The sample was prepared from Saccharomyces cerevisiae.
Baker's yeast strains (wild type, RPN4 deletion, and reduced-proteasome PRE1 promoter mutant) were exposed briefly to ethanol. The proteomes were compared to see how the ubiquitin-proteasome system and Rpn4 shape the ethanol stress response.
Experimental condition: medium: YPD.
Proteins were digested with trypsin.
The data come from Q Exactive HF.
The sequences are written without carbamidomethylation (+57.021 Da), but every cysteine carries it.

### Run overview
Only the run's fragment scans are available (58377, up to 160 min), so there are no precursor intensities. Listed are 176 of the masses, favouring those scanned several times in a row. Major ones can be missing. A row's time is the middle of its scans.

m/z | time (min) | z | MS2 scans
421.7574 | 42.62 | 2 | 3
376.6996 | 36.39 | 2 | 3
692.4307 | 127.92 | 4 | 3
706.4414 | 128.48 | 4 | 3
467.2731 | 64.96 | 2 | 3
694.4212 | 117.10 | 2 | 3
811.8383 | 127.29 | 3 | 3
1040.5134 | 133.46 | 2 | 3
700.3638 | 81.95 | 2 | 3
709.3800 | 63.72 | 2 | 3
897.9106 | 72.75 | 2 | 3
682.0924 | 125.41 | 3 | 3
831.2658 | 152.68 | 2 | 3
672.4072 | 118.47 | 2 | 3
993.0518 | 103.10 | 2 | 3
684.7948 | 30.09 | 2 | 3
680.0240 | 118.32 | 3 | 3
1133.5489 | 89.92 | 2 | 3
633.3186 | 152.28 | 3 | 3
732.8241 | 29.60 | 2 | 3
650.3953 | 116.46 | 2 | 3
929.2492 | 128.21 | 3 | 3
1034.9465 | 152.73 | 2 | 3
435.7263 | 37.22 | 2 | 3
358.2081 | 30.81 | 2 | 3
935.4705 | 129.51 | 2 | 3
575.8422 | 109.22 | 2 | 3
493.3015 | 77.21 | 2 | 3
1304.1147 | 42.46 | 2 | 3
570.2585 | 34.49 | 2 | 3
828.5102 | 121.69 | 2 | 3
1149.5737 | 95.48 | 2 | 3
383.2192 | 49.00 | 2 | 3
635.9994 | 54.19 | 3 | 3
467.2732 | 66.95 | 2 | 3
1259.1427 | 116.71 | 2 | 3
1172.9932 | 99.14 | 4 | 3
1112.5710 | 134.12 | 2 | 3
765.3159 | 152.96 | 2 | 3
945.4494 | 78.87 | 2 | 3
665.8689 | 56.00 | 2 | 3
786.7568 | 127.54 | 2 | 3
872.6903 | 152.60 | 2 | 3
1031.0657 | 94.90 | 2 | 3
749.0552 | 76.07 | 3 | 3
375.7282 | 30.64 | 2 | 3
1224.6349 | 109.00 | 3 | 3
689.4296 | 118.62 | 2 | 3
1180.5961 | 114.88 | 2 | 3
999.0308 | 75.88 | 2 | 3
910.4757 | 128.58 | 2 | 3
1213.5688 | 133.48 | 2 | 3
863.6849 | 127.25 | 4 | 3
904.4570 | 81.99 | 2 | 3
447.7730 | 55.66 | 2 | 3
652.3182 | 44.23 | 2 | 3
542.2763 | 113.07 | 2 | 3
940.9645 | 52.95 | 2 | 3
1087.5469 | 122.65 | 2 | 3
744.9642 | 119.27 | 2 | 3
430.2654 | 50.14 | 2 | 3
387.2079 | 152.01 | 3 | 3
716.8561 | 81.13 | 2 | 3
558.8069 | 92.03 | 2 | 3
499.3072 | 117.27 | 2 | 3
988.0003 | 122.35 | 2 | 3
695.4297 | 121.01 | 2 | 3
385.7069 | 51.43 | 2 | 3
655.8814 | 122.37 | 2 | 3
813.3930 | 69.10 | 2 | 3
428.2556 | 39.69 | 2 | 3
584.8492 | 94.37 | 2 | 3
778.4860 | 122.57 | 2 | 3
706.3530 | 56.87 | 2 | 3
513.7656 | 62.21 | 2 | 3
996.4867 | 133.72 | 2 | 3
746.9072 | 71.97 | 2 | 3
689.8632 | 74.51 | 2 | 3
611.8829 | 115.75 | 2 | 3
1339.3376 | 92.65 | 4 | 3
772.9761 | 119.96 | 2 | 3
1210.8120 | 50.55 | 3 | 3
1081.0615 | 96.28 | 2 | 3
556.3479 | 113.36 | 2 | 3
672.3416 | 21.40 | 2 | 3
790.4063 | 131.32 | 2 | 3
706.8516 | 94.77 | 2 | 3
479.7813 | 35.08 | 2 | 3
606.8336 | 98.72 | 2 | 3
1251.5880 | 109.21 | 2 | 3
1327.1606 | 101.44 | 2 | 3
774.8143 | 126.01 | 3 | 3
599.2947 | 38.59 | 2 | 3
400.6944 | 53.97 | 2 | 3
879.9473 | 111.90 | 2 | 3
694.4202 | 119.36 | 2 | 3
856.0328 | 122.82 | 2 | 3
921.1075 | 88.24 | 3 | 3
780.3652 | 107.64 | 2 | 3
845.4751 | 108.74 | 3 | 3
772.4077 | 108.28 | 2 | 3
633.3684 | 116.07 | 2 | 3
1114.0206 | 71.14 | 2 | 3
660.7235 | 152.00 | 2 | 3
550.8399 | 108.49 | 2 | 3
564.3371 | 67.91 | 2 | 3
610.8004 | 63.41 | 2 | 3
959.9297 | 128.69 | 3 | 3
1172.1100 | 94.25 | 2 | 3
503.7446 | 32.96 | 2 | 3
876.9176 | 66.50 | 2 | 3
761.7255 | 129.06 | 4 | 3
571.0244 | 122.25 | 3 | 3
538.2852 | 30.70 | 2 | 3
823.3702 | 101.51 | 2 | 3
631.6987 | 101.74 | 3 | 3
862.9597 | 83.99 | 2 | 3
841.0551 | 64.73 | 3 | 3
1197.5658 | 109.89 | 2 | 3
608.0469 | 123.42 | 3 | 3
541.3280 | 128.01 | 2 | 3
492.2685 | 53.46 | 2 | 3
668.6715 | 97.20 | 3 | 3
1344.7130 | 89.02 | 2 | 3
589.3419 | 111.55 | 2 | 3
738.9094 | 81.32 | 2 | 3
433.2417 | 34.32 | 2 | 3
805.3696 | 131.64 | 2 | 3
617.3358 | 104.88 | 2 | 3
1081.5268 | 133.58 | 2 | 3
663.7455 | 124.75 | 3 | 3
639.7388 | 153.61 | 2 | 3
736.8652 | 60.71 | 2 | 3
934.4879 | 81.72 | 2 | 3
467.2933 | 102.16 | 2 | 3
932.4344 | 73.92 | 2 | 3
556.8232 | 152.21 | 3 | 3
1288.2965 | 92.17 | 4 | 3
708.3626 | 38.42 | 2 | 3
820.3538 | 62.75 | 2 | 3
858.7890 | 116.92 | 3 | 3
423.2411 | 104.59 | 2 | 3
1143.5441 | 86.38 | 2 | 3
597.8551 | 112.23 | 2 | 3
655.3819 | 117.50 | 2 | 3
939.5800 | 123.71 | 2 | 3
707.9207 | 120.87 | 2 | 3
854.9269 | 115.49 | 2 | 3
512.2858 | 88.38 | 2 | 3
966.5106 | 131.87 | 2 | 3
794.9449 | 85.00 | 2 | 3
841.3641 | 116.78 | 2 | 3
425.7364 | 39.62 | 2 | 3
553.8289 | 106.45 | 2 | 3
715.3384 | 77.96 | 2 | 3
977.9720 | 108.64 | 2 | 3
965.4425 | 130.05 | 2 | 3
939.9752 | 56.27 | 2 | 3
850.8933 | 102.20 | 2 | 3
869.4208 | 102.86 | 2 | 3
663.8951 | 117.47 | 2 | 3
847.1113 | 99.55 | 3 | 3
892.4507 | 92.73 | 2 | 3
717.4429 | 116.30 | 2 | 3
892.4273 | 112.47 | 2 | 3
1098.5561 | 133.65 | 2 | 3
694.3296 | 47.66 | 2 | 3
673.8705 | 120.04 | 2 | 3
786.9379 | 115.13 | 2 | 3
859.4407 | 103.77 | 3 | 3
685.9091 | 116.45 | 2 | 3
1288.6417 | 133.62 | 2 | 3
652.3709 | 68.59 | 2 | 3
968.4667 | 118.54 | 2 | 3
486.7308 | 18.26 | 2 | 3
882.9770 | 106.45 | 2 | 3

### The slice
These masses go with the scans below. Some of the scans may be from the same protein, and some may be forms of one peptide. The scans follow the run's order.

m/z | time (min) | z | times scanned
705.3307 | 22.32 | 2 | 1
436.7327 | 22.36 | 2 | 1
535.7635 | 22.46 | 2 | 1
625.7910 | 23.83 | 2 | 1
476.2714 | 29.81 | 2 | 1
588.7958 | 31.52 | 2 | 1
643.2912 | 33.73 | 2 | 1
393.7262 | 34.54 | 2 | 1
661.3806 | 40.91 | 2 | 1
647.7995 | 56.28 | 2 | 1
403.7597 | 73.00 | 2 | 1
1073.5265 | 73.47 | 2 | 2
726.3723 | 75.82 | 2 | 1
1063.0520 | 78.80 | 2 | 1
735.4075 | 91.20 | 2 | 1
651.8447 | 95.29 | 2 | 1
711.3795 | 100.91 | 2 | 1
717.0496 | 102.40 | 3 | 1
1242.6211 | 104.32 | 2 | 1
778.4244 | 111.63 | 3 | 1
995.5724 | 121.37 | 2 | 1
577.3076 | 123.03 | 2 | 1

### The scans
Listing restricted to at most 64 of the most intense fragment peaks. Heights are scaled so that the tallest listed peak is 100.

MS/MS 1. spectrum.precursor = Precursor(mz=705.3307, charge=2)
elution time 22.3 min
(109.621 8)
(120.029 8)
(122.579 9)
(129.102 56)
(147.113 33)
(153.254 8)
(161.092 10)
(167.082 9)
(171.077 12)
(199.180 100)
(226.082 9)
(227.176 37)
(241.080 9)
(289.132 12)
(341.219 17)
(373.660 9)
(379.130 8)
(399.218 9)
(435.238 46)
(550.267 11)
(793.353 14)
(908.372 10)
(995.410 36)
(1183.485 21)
Putative peptide: LLSTSDNEDCKK, probability 0.99
What each peak is: y1-H2O (129.102); y1 (147.113); a2 (199.180); b2 (227.176); internal CK (289.132); y3 (435.238); y4 (550.267); y6 (793.353); y7 (908.372); y8 (995.410); y10 (1183.485)

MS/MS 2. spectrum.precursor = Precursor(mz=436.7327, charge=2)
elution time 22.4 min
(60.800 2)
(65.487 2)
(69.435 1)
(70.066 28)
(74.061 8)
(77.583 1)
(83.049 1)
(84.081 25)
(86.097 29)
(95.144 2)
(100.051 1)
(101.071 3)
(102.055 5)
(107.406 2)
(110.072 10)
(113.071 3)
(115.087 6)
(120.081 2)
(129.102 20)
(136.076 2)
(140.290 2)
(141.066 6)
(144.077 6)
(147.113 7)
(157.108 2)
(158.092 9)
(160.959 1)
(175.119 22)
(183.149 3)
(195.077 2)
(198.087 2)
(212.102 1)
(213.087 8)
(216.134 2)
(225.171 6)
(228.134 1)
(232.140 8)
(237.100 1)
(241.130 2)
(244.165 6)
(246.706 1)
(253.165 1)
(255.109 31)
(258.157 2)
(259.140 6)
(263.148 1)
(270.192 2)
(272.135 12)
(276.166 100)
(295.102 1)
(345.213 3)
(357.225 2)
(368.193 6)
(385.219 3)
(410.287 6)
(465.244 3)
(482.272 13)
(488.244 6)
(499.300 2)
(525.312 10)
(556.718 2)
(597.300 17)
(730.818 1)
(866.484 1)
Putative peptide: DRLPDTR, probability 0.95
What each peak is: imm(P) (70.066); imm(T) (74.061); imm(L/I) (86.097); y1-H2O (157.108); y1-NH3 (158.092); y1 (175.119); internal PD (213.087); b2-NH3 (255.109); y2-H2O (258.157); y2-NH3 (259.140); internal RL (270.192); b2 (272.135); y2 (276.166); a3 (357.225); b3-NH3 (368.193); b3 (385.219); b4-NH3 (465.244); b4 (482.272); y4 (488.244); b5 (597.300)

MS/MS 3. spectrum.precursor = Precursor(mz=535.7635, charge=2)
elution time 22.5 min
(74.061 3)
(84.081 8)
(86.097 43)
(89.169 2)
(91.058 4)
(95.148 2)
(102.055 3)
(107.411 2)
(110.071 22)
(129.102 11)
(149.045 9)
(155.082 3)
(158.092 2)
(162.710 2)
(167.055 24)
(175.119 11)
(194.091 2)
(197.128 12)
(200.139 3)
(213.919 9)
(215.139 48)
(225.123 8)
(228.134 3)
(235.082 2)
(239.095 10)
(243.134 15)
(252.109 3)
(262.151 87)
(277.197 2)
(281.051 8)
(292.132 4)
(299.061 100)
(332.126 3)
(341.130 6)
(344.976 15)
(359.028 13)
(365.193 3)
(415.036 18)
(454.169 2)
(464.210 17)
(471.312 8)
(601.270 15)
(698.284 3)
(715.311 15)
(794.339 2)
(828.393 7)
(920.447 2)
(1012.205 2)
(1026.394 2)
Putative peptide: ELLNHSDSR, probability 0.99
What each peak is: imm(L/I) (86.097); a1 (102.055); imm(H) (110.071); y1-NH3 (158.092); y1 (175.119); internal LN-CO (200.139); a2 (215.139); b2-H2O (225.123); internal LN (228.134); b2 (243.134); internal NH (252.109); y2 (262.151); y5-H2O²⁺ (292.132); internal LNH (365.193); internal NHSD (454.169); y4 (464.210); y5 (601.270); y6-NH3 (698.284); y6 (715.311); y7 (828.393)

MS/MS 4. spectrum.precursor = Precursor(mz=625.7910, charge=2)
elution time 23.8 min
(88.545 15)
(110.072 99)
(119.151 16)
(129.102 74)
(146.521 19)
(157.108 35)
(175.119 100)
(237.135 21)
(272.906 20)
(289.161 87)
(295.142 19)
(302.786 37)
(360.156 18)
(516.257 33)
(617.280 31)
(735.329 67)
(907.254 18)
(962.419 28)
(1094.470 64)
Putative peptide: RPFDSETENR, probability 0.90
What each peak is: y1-H2O (157.108); y1 (175.119); b2-NH3 (237.135); y2 (289.161); internal PFD (360.156); b4 (516.257); p-NH3²⁺ (617.280); y6 (735.329); b8 (962.419); y9 (1094.470)

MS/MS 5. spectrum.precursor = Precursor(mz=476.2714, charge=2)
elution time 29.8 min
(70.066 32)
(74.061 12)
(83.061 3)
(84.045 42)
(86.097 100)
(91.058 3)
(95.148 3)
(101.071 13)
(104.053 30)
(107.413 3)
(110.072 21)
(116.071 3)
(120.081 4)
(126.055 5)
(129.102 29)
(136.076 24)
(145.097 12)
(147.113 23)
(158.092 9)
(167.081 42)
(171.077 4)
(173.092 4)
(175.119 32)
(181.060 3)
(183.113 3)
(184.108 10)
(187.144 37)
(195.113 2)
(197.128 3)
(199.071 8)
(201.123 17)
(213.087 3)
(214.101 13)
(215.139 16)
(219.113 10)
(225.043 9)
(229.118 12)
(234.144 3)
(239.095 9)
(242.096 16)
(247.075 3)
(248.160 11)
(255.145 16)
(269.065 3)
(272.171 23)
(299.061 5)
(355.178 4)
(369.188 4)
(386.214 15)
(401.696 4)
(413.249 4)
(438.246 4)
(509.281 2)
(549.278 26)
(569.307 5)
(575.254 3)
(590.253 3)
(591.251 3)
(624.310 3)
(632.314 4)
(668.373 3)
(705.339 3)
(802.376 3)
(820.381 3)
Putative peptide: not identified

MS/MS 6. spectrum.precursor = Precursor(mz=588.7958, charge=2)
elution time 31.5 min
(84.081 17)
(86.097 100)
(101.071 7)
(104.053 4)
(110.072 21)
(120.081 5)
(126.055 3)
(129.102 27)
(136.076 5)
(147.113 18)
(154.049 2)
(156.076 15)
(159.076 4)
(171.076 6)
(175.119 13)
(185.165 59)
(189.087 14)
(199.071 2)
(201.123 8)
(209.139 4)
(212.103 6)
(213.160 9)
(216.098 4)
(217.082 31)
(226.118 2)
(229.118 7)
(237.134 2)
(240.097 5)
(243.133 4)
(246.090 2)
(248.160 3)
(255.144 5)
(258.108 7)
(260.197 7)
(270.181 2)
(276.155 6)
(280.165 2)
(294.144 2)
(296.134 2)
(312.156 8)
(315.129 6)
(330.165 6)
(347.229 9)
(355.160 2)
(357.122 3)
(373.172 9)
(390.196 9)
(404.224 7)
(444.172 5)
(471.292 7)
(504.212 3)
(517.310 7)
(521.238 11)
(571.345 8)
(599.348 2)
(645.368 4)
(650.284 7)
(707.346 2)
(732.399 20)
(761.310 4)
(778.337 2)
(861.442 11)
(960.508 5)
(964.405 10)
Putative peptide: SEVESQITQR, probability 0.99
What each peak is: imm(L/I) (86.097); imm(Q) (101.071); y1 (175.119); a2 (189.087); b2-H2O (199.071); b2 (217.082); y3 (404.224); y4 (517.310); y5 (645.368); y6 (732.399); y7 (861.442); y8 (960.508)

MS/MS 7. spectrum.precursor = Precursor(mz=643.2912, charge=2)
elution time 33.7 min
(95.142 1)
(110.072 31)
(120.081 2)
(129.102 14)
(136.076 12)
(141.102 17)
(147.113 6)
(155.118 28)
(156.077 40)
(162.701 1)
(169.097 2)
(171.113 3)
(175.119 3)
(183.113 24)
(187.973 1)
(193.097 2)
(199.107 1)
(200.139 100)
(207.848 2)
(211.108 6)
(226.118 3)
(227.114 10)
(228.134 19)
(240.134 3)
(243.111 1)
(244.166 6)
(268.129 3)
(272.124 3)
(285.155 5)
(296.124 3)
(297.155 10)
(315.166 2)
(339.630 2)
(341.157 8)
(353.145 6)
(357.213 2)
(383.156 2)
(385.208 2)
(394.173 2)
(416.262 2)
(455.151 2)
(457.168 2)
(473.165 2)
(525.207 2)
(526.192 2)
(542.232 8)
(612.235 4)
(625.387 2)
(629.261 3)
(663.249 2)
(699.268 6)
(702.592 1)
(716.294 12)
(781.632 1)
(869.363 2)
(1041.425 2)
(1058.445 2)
Putative peptide: NIGDGLSSSNNAH, probability 0.99
What each peak is: imm(H) (110.072); y1 (156.077); internal IG (171.113); a2 (200.139); b2-NH3 (211.108); y2 (227.114); b2 (228.134); b3-NH3 (268.129); b3 (285.155); y3 (341.157); b4-NH3 (383.156); y5-NH3 (525.207); y5 (542.232); y6-NH3 (612.235); y6 (629.261); y7-NH3 (699.268); y7 (716.294); y11-NH3 (1041.425); y11 (1058.445)

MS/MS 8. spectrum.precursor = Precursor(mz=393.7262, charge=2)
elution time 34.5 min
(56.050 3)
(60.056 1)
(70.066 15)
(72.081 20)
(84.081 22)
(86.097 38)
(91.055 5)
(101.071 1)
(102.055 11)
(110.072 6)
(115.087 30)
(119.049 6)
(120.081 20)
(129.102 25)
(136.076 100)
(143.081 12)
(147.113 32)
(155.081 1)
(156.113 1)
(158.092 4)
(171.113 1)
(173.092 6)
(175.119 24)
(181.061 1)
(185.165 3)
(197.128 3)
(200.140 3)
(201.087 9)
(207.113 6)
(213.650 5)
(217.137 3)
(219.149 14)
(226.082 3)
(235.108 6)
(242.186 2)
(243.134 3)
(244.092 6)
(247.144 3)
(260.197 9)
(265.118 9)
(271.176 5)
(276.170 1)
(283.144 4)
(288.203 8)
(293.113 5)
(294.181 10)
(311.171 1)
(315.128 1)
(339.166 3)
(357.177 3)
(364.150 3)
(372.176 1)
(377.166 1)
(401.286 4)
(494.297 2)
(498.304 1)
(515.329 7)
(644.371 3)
Putative peptide: AAENLLR, probability 0.99
What each peak is: imm(L/I) (86.097); imm(E) (102.055); a2 (115.087); b2 (143.081); y1-NH3 (158.092); y1 (175.119); y2-NH3 (271.176); y2 (288.203); internal AEN (315.128); internal ENL-H2O (339.166); internal ENL (357.177); y3 (401.286); y4-NH3 (498.304); y4 (515.329); y5 (644.371)

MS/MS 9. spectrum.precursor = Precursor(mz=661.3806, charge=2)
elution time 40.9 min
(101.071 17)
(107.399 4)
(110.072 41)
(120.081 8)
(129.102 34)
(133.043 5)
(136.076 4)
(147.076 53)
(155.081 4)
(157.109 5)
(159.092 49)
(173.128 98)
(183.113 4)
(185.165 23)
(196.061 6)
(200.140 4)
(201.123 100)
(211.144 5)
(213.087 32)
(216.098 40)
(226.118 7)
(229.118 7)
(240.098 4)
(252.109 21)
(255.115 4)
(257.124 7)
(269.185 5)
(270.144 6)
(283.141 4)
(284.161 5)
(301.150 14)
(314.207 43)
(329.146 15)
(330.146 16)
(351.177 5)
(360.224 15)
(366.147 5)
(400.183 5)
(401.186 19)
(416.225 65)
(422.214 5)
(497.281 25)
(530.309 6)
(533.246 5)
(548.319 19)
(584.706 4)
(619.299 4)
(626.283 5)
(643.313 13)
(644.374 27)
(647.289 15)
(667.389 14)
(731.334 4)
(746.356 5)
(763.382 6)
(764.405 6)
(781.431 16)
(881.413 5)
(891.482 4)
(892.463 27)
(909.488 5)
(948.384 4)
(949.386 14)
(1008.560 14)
Putative peptide: SLLVQNGLHNVK, probability 0.99
What each peak is: imm(Q) (101.071); imm(H) (110.072); y1-H2O (129.102); a2 (173.128); b2-H2O (183.113); b2 (201.123); b3 (314.207); internal HNV (351.177); y3 (360.224); internal NGLH (422.214); y4 (497.281); y6 (667.389); y7-NH3 (764.405); y7 (781.431); y8-NH3 (892.463); y8 (909.488); y9 (1008.560)

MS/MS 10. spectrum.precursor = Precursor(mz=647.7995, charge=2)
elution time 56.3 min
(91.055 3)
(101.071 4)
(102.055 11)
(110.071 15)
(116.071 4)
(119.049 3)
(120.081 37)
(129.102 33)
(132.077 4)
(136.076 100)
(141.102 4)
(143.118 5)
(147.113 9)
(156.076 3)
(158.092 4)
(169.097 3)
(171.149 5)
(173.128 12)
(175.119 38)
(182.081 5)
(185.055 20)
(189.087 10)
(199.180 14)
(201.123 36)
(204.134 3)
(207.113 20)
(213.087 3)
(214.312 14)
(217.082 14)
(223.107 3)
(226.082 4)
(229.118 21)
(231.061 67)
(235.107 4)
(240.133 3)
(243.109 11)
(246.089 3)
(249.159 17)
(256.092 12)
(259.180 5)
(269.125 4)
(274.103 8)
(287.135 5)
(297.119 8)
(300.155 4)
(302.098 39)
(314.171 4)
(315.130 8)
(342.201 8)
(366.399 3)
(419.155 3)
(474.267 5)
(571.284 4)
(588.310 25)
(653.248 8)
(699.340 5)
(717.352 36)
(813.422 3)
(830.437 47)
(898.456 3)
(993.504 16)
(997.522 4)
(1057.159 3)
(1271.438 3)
Putative peptide: DDAYLENAVER, probability 0.99
What each peak is: imm(E) (102.055); imm(Y) (136.076); y1-NH3 (158.092); y1 (175.119); internal VE-CO (201.123); internal AY-CO (207.113); internal VE (229.118); b2 (231.061); internal AY (235.107); a3 (274.103); y2-NH3 (287.135); internal ENA-H2O (297.119); internal AVE (300.155); b3 (302.098); internal ENA (315.130); y4 (474.267); y5-NH3 (571.284); y5 (588.310); y6-H2O (699.340); y6 (717.352); y7 (830.437); y8 (993.504)

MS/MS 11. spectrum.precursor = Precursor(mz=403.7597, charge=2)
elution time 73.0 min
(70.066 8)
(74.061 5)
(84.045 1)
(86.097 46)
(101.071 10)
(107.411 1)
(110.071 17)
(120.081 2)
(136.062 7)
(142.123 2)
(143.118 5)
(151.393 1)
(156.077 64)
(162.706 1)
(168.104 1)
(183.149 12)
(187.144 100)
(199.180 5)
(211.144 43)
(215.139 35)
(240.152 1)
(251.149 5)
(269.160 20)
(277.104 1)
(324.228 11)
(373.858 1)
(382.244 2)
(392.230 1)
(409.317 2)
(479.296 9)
Putative peptide: TLIPLIH, probability 0.98
What each peak is: imm(P) (70.066); a1 (74.061); imm(L/I) (86.097); imm(H) (110.071); y1 (156.077); internal IP-CO (183.149); a2 (187.144); internal IP (211.144); b2 (215.139); y4²⁺ (240.152); y2-H2O (251.149); y2 (269.160); internal LIP (324.228); y3 (382.244); y4 (479.296)

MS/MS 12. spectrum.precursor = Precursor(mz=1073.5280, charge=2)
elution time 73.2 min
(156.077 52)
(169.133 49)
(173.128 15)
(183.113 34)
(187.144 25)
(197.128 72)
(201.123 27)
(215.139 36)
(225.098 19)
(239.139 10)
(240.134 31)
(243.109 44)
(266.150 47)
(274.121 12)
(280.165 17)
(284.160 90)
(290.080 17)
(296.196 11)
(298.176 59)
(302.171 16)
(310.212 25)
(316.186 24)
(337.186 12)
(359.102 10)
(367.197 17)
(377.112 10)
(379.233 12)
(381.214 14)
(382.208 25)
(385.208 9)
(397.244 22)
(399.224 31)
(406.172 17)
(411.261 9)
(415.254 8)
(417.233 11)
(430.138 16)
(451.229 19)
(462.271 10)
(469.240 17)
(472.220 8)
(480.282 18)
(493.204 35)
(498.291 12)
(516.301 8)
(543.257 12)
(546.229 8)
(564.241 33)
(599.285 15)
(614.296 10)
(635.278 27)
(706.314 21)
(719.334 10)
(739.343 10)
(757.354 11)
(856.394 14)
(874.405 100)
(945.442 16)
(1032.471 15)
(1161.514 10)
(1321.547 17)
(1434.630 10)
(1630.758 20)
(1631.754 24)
Putative peptide: VTTLTPVICESAPAAAASYSH, probability 0.99
What each peak is: y1 (156.077); internal PV-CO (169.133); a2 (173.128); b2-H2O (183.113); internal TL-CO (187.144); internal PV (197.128); b2 (201.123); internal TL (215.139); y2-H2O (225.098); internal APA (240.134); y2 (243.109); internal IC (274.121); internal TPV-H2O (280.165); b3-H2O (284.160); internal CE (290.080); internal TPV (298.176); b3 (302.171); internal PVI (310.212); internal TTL (316.186); internal CES-H2O (359.102); internal CES (377.112); internal PAAAA (382.208); b4-H2O (397.244); y3 (406.172); internal LTPV (411.261); b4 (415.254); internal TTLT (417.233); internal PAAAAS (469.240); y4 (493.204); b5-H2O (498.291); b5 (516.301); y5-H2O (546.229); y5 (564.241); internal PVICE (599.285); y6 (635.278); y7 (706.314); y9-H2O (856.394); y9 (874.405); y10 (945.442); y11 (1032.471); y12 (1161.514); y13 (1321.547); y14 (1434.630); y16 (1630.758); y16 M+1 (1631.754)

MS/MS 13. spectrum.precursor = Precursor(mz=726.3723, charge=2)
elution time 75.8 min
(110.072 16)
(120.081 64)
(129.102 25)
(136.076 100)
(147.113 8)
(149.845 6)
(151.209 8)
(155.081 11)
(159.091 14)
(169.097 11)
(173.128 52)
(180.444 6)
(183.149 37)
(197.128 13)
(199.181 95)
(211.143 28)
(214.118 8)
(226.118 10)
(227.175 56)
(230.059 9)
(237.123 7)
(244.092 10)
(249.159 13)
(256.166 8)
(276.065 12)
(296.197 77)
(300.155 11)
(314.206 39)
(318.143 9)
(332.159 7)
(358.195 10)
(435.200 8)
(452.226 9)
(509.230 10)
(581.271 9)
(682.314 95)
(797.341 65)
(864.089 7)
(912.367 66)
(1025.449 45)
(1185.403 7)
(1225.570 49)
Putative peptide: ILSLLDDTENYR, probability 0.99
What each peak is: imm(Y) (136.076); a2 (199.181); b2 (227.175); internal EN (244.092); b3-H2O (296.197); b3 (314.206); y3-NH3 (435.200); y3 (452.226); y4 (581.271); y5 (682.314); y6 (797.341); y7 (912.367); y8 (1025.449); y10 (1225.570)

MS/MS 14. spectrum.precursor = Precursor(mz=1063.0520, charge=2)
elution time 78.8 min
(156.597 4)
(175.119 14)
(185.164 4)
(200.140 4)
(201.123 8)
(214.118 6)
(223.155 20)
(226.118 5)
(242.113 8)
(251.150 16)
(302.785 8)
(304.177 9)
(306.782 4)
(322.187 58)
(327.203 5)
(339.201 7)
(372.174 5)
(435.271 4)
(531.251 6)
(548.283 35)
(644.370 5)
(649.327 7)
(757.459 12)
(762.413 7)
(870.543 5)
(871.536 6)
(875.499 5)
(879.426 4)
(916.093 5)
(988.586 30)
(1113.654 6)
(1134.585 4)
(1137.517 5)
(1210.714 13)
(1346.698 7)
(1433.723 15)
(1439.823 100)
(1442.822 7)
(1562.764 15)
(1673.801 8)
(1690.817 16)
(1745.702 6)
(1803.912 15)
Putative peptide: LAHLQESNEDLLLTPFER, probability 0.99
What each peak is: y1 (175.119); internal HL-CO (223.155); internal HL (251.150); b3-H2O (304.177); b3 (322.187); b4 (435.271); y4-NH3 (531.251); y4 (548.283); y5 (649.327); y6 (762.413); y7 (875.499); y8 (988.586); b10 (1137.517); y11 (1346.698); y12 (1433.723); y13 (1562.764); y14-NH3 (1673.801); y14 (1690.817); y15 (1803.912)

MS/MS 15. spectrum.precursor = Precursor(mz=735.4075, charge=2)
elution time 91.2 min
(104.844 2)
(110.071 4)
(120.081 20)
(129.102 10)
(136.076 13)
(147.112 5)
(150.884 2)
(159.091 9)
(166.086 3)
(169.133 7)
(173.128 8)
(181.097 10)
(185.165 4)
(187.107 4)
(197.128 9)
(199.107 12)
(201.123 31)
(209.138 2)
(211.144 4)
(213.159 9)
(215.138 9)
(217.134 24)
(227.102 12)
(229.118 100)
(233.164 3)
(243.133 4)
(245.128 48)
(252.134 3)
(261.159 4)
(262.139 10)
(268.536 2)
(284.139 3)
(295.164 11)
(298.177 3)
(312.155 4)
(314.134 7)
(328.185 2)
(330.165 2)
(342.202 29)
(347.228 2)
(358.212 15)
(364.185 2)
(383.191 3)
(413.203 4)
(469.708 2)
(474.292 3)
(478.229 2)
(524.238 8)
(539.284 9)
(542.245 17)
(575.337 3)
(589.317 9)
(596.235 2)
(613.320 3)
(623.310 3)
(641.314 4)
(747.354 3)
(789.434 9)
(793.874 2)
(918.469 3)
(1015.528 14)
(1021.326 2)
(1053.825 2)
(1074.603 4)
Putative peptide: VELLPESIDVLDK, probability 0.99
What each peak is: y1-H2O (129.102); y1 (147.112); a2 (201.123); b2 (229.118); y2 (262.139); internal ESI-H2O (312.155); internal PES (314.134); internal IDV (328.185); internal ESI (330.165); b3 (342.202); y4 (474.292); internal PESID (542.245); y5 (589.317); internal PESIDV (641.314); y7 (789.434); y8 (918.469); y9 (1015.528)

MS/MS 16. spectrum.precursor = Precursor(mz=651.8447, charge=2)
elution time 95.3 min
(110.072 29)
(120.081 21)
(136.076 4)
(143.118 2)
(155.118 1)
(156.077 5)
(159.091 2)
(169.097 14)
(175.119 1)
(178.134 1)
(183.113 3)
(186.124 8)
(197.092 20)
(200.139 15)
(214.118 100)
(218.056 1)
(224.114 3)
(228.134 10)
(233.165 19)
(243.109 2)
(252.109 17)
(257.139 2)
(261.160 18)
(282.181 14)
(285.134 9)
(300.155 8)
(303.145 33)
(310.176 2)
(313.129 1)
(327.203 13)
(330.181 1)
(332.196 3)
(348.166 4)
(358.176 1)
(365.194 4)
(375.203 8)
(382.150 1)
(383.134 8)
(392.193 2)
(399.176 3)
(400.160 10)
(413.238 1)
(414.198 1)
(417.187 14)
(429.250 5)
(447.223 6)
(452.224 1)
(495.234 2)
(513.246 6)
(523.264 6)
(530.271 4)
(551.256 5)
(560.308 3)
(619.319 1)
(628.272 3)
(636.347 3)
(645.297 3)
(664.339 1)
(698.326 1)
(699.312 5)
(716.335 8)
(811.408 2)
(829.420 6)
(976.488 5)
Putative peptide: VNIFLADINHF, probability 0.99
What each peak is: imm(H) (110.072); imm(F) (120.081); a2 (186.124); b2-NH3 (197.092); internal NI-CO (200.139); b2 (214.118); internal NH-CO (224.114); internal NI (228.134); internal IF-CO (233.165); internal NH (252.109); internal IF (261.160); y2-H2O (285.134); internal LAD (300.155); y2 (303.145); b3-NH3 (310.176); b3 (327.203); internal FLA (332.196); internal INH (365.194); internal NIF (375.203); y3-H2O (399.176); y3-NH3 (400.160); internal LADI (413.238); internal ADIN (414.198); y3 (417.187); internal FLAD (447.223); y4-NH3 (513.246); y4 (530.271); y5-NH3 (628.272); y5 (645.297); y6-H2O (698.326); y6-NH3 (699.312); y6 (716.335); y7-H2O (811.408); y7 (829.420); y8 (976.488)

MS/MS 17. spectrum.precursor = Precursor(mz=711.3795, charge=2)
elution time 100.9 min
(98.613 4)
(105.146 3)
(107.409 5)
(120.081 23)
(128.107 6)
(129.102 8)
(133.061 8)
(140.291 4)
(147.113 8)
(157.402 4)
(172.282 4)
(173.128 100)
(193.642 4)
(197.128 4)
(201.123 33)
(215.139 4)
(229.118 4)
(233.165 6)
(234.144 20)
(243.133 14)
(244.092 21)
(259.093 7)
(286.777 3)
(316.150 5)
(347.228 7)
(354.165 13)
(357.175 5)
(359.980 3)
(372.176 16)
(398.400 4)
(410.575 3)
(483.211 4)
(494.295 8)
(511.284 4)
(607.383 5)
Putative peptide: SIDQLEELFLSK, probability 0.99
What each peak is: imm(F) (120.081); y1-H2O (129.102); y1 (147.113); a2 (173.128); b2 (201.123); internal LE-CO (215.139); internal ID (229.118); y2 (234.144); internal LE (243.133); internal DQ (244.092); internal EE (259.093); b3 (316.150); y3 (347.228); internal LEE-H2O (354.165); internal IDQ (357.175); internal LEE (372.176); y4 (494.295); y5 (607.383)

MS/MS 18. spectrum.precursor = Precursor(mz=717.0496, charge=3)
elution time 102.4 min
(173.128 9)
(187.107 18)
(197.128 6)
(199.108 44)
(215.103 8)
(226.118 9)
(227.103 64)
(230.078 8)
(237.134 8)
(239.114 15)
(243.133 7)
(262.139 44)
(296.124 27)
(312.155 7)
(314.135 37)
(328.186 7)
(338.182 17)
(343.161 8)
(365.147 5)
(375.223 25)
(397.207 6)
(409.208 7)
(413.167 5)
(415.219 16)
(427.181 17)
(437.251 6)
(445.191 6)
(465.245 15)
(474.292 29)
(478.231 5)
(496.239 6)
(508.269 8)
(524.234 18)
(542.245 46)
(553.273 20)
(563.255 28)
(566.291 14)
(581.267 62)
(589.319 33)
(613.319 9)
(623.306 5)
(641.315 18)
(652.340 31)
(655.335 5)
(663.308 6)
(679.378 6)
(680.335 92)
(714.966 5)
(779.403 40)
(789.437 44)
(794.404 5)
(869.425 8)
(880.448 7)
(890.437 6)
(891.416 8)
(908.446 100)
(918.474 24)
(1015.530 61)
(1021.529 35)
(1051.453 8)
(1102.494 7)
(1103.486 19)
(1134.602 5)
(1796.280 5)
Against scan 15, the neutral mass is about 679.33 Da heavier. Recurring here: scan 15's y2, y4, y5, y7, y8 and y9. Moved by the same mass: that scan's b2 to 908.446 (b8 here), b3 to 1021.529 (b9 here).
Putative peptide: NDITHVVELLPESIDVLDK, probability 0.99
What each peak is: internal DV-CO (187.107); internal PE-CO (199.108); internal DV (215.103); internal PE (227.103); b2 (230.078); internal HV (237.134); internal TH (239.114); internal EL (243.133); y2 (262.139); internal PES-H2O (296.124); internal PES (314.135); internal VVE (328.186); internal THV (338.182); b3 (343.161); y3 (375.223); internal SIDV (415.219); b4-NH3 (427.181); internal THVV (437.251); internal ESID (445.191); internal HVVE (465.245); y4 (474.292); y9²⁺ (508.269); internal PESID (542.245); a5 (553.273); b5-H2O (563.255); b5 (581.267); y5 (589.319); internal PESIDV (641.315); a6 (652.340); b6-NH3 (663.308); b6 (680.335); b7 (779.403); y7 (789.437); a8 (880.448); b8-H2O (890.437); b8-NH3 (891.416); b8 (908.446); y8 (918.474); y9 (1015.530); b9 (1021.529)

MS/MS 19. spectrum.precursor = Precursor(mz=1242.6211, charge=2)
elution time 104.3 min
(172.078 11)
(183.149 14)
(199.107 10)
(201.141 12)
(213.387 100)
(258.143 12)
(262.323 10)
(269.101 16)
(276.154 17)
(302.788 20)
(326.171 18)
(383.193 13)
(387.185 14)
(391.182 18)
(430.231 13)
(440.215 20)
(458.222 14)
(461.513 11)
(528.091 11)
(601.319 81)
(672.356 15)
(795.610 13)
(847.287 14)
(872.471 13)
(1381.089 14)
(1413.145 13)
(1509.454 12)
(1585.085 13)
Putative peptide: GSEIALVGLIDAENDDSLAPIDEK, probability 0.90
What each peak is: y2-H2O (258.143); y2 (276.154); internal PID (326.171); b4 (387.185); y3 (391.182); a5 (430.231); b5-H2O (440.215); b5 (458.222); y5 (601.319); y6 (672.356); y8 (872.471)

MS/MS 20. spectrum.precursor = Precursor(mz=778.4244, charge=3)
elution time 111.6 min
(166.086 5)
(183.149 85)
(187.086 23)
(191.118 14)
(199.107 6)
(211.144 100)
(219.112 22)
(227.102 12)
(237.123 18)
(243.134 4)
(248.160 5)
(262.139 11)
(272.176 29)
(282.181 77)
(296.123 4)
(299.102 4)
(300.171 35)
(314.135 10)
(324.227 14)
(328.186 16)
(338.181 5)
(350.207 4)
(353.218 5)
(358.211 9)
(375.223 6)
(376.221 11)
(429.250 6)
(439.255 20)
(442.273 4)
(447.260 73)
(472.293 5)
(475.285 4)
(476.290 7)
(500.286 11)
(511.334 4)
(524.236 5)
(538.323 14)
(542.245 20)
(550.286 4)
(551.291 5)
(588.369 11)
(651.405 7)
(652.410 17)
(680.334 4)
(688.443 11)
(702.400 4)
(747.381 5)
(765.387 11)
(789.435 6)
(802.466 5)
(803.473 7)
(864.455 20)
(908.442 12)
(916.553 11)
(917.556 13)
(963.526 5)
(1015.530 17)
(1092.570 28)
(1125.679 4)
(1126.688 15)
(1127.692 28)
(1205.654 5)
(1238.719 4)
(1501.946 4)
Against scan 18, the neutral mass is about 184.12 Da heavier. Recurring here: that scan's y2, y3, y7 and y9. Moved by the same mass: that scan's b5 to 765.387 (b7 here), b6 to 864.455 (b8 here), b7 to 963.526 (b9 here), b8 to 1092.570 (b10 here), b9 to 1205.654 (b11 here).
Putative peptide: ALNDITHVVELLPESIDVLDK, probability 0.90
What each peak is: y2 (262.139); y3 (375.223); y6 (702.400); b7-H2O (747.381); b7 (765.387); y7 (789.435); b8 (864.455); b9 (963.526); y9 (1015.530); b10 (1092.570); b11 (1205.654)

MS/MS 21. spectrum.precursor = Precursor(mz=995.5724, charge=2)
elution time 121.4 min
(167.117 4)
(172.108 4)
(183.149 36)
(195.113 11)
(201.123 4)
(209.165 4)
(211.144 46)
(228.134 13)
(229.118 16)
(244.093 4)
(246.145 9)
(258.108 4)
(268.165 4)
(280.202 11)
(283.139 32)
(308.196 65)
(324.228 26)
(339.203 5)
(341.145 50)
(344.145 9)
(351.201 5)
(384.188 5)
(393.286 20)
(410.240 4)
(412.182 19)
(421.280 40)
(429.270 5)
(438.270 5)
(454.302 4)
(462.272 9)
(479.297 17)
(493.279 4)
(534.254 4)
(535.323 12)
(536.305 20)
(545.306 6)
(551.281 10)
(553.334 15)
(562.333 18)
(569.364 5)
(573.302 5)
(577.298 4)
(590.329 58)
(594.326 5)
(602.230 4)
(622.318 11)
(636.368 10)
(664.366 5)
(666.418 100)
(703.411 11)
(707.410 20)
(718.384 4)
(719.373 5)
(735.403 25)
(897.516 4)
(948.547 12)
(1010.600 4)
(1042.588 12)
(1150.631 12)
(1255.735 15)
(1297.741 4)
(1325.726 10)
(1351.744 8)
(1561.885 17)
Putative peptide: APNEPLLPPLPGQPPLINI, probability 0.90
What each peak is: y2-H2O (228.134); y2-NH3 (229.118); y2 (246.145); internal LPG (268.165); b3 (283.139); internal LPP (308.196); internal PLL (324.228); internal PNE (341.145); a4 (384.188); b4 (412.182); internal PLLP (421.280); internal PLIN (438.270); y4-H2O (454.302); internal PPLPG (462.272); internal PLPGQ (493.279); internal PPLIN (535.323); internal PNEPL (551.281); y5 (569.364); internal PPLPGQ (590.329); a6 (594.326); b6 (622.318); internal PNEPLL (664.366); y6 (666.418); a7 (707.410); b7-NH3 (718.384); b7 (735.403); y9 (948.547); b10 (1042.588); y12 (1255.735)

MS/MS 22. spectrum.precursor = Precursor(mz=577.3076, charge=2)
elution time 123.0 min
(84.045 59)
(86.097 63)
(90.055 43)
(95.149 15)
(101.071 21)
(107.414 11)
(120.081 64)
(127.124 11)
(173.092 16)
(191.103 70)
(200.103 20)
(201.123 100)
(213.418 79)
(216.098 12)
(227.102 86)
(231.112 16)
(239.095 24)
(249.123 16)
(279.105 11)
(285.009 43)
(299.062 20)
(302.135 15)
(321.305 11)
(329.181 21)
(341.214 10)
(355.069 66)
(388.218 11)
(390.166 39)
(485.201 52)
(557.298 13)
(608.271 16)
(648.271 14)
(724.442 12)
Putative peptide: unassigned

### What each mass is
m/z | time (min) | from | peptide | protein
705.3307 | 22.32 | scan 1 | LLSTSDNEDCKK | VMA13
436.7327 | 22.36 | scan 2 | DRLPDTR | LSG1
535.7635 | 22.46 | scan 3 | ELLNHSDSR | VMA13
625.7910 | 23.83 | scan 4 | RPFDSETENR | NGG1
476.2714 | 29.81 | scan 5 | unlabelled | -
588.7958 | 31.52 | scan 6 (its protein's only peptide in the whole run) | SEVESQITQR | BUD21 (rests on one peptide)
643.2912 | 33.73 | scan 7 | NIGDGLSSSNNAH | VMA13
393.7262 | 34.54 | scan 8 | AAENLLR | BNA3
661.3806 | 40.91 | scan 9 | SLLVQNGLHNVK | VMA13
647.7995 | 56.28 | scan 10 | DDAYLENAVER | BNA3
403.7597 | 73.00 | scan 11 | TLIPLIH | VMA13
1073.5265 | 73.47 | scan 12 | VTTLTPVICESAPAAAASYSH | HMF1
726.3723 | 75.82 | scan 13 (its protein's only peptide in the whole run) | ILSLLDDTENYR | APL3 (rests on one peptide)
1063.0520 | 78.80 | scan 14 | LAHLQESNEDLLLTPFER | LSG1
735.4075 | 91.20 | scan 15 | VELLPESIDVLDK | VMA13
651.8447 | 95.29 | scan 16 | VNIFLADINHF | HMF1
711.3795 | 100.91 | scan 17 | SIDQLEELFLSK | LSG1
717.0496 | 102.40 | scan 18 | NDITHVVELLPESIDVLDK | VMA13
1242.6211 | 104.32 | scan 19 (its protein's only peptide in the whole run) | GSEIALVGLIDAENDDSLAPIDEK | LSM8 (rests on one peptide)
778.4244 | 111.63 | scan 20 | ALNDITHVVELLPESIDVLDK | VMA13
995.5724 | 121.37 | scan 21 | APNEPLLPPLPGQPPLINI | LSG1
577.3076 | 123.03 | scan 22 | unlabelled | -

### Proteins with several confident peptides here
- Scans 1, 3, 7, 9, 11, 15, 18 and 20: 8 peptides of V-type proton ATPase subunit H (VMA13, P41807). These scans cover residues 55-67, 76-94, 148-159, 423-443 and 452-460 of its 478 residues.
- Scans 2, 14, 17 and 21: 4 peptides of Large subunit GTPase 1 (LSG1, P53145). These scans cover residues 166-183, 309-339 and 527-533 of its 640 residues.
- Scans 8 and 10: 2 peptides of Probable kynurenine--oxoglutarate transaminase BNA3 (BNA3, P47039). These scans cover residues 414-420 and 426-436 of its 444 residues.
- Scans 12 and 16: 2 peptides of Protein HMF1 (HMF1, P40037). These scans cover residues 2-22 and 77-87 of its 129 residues.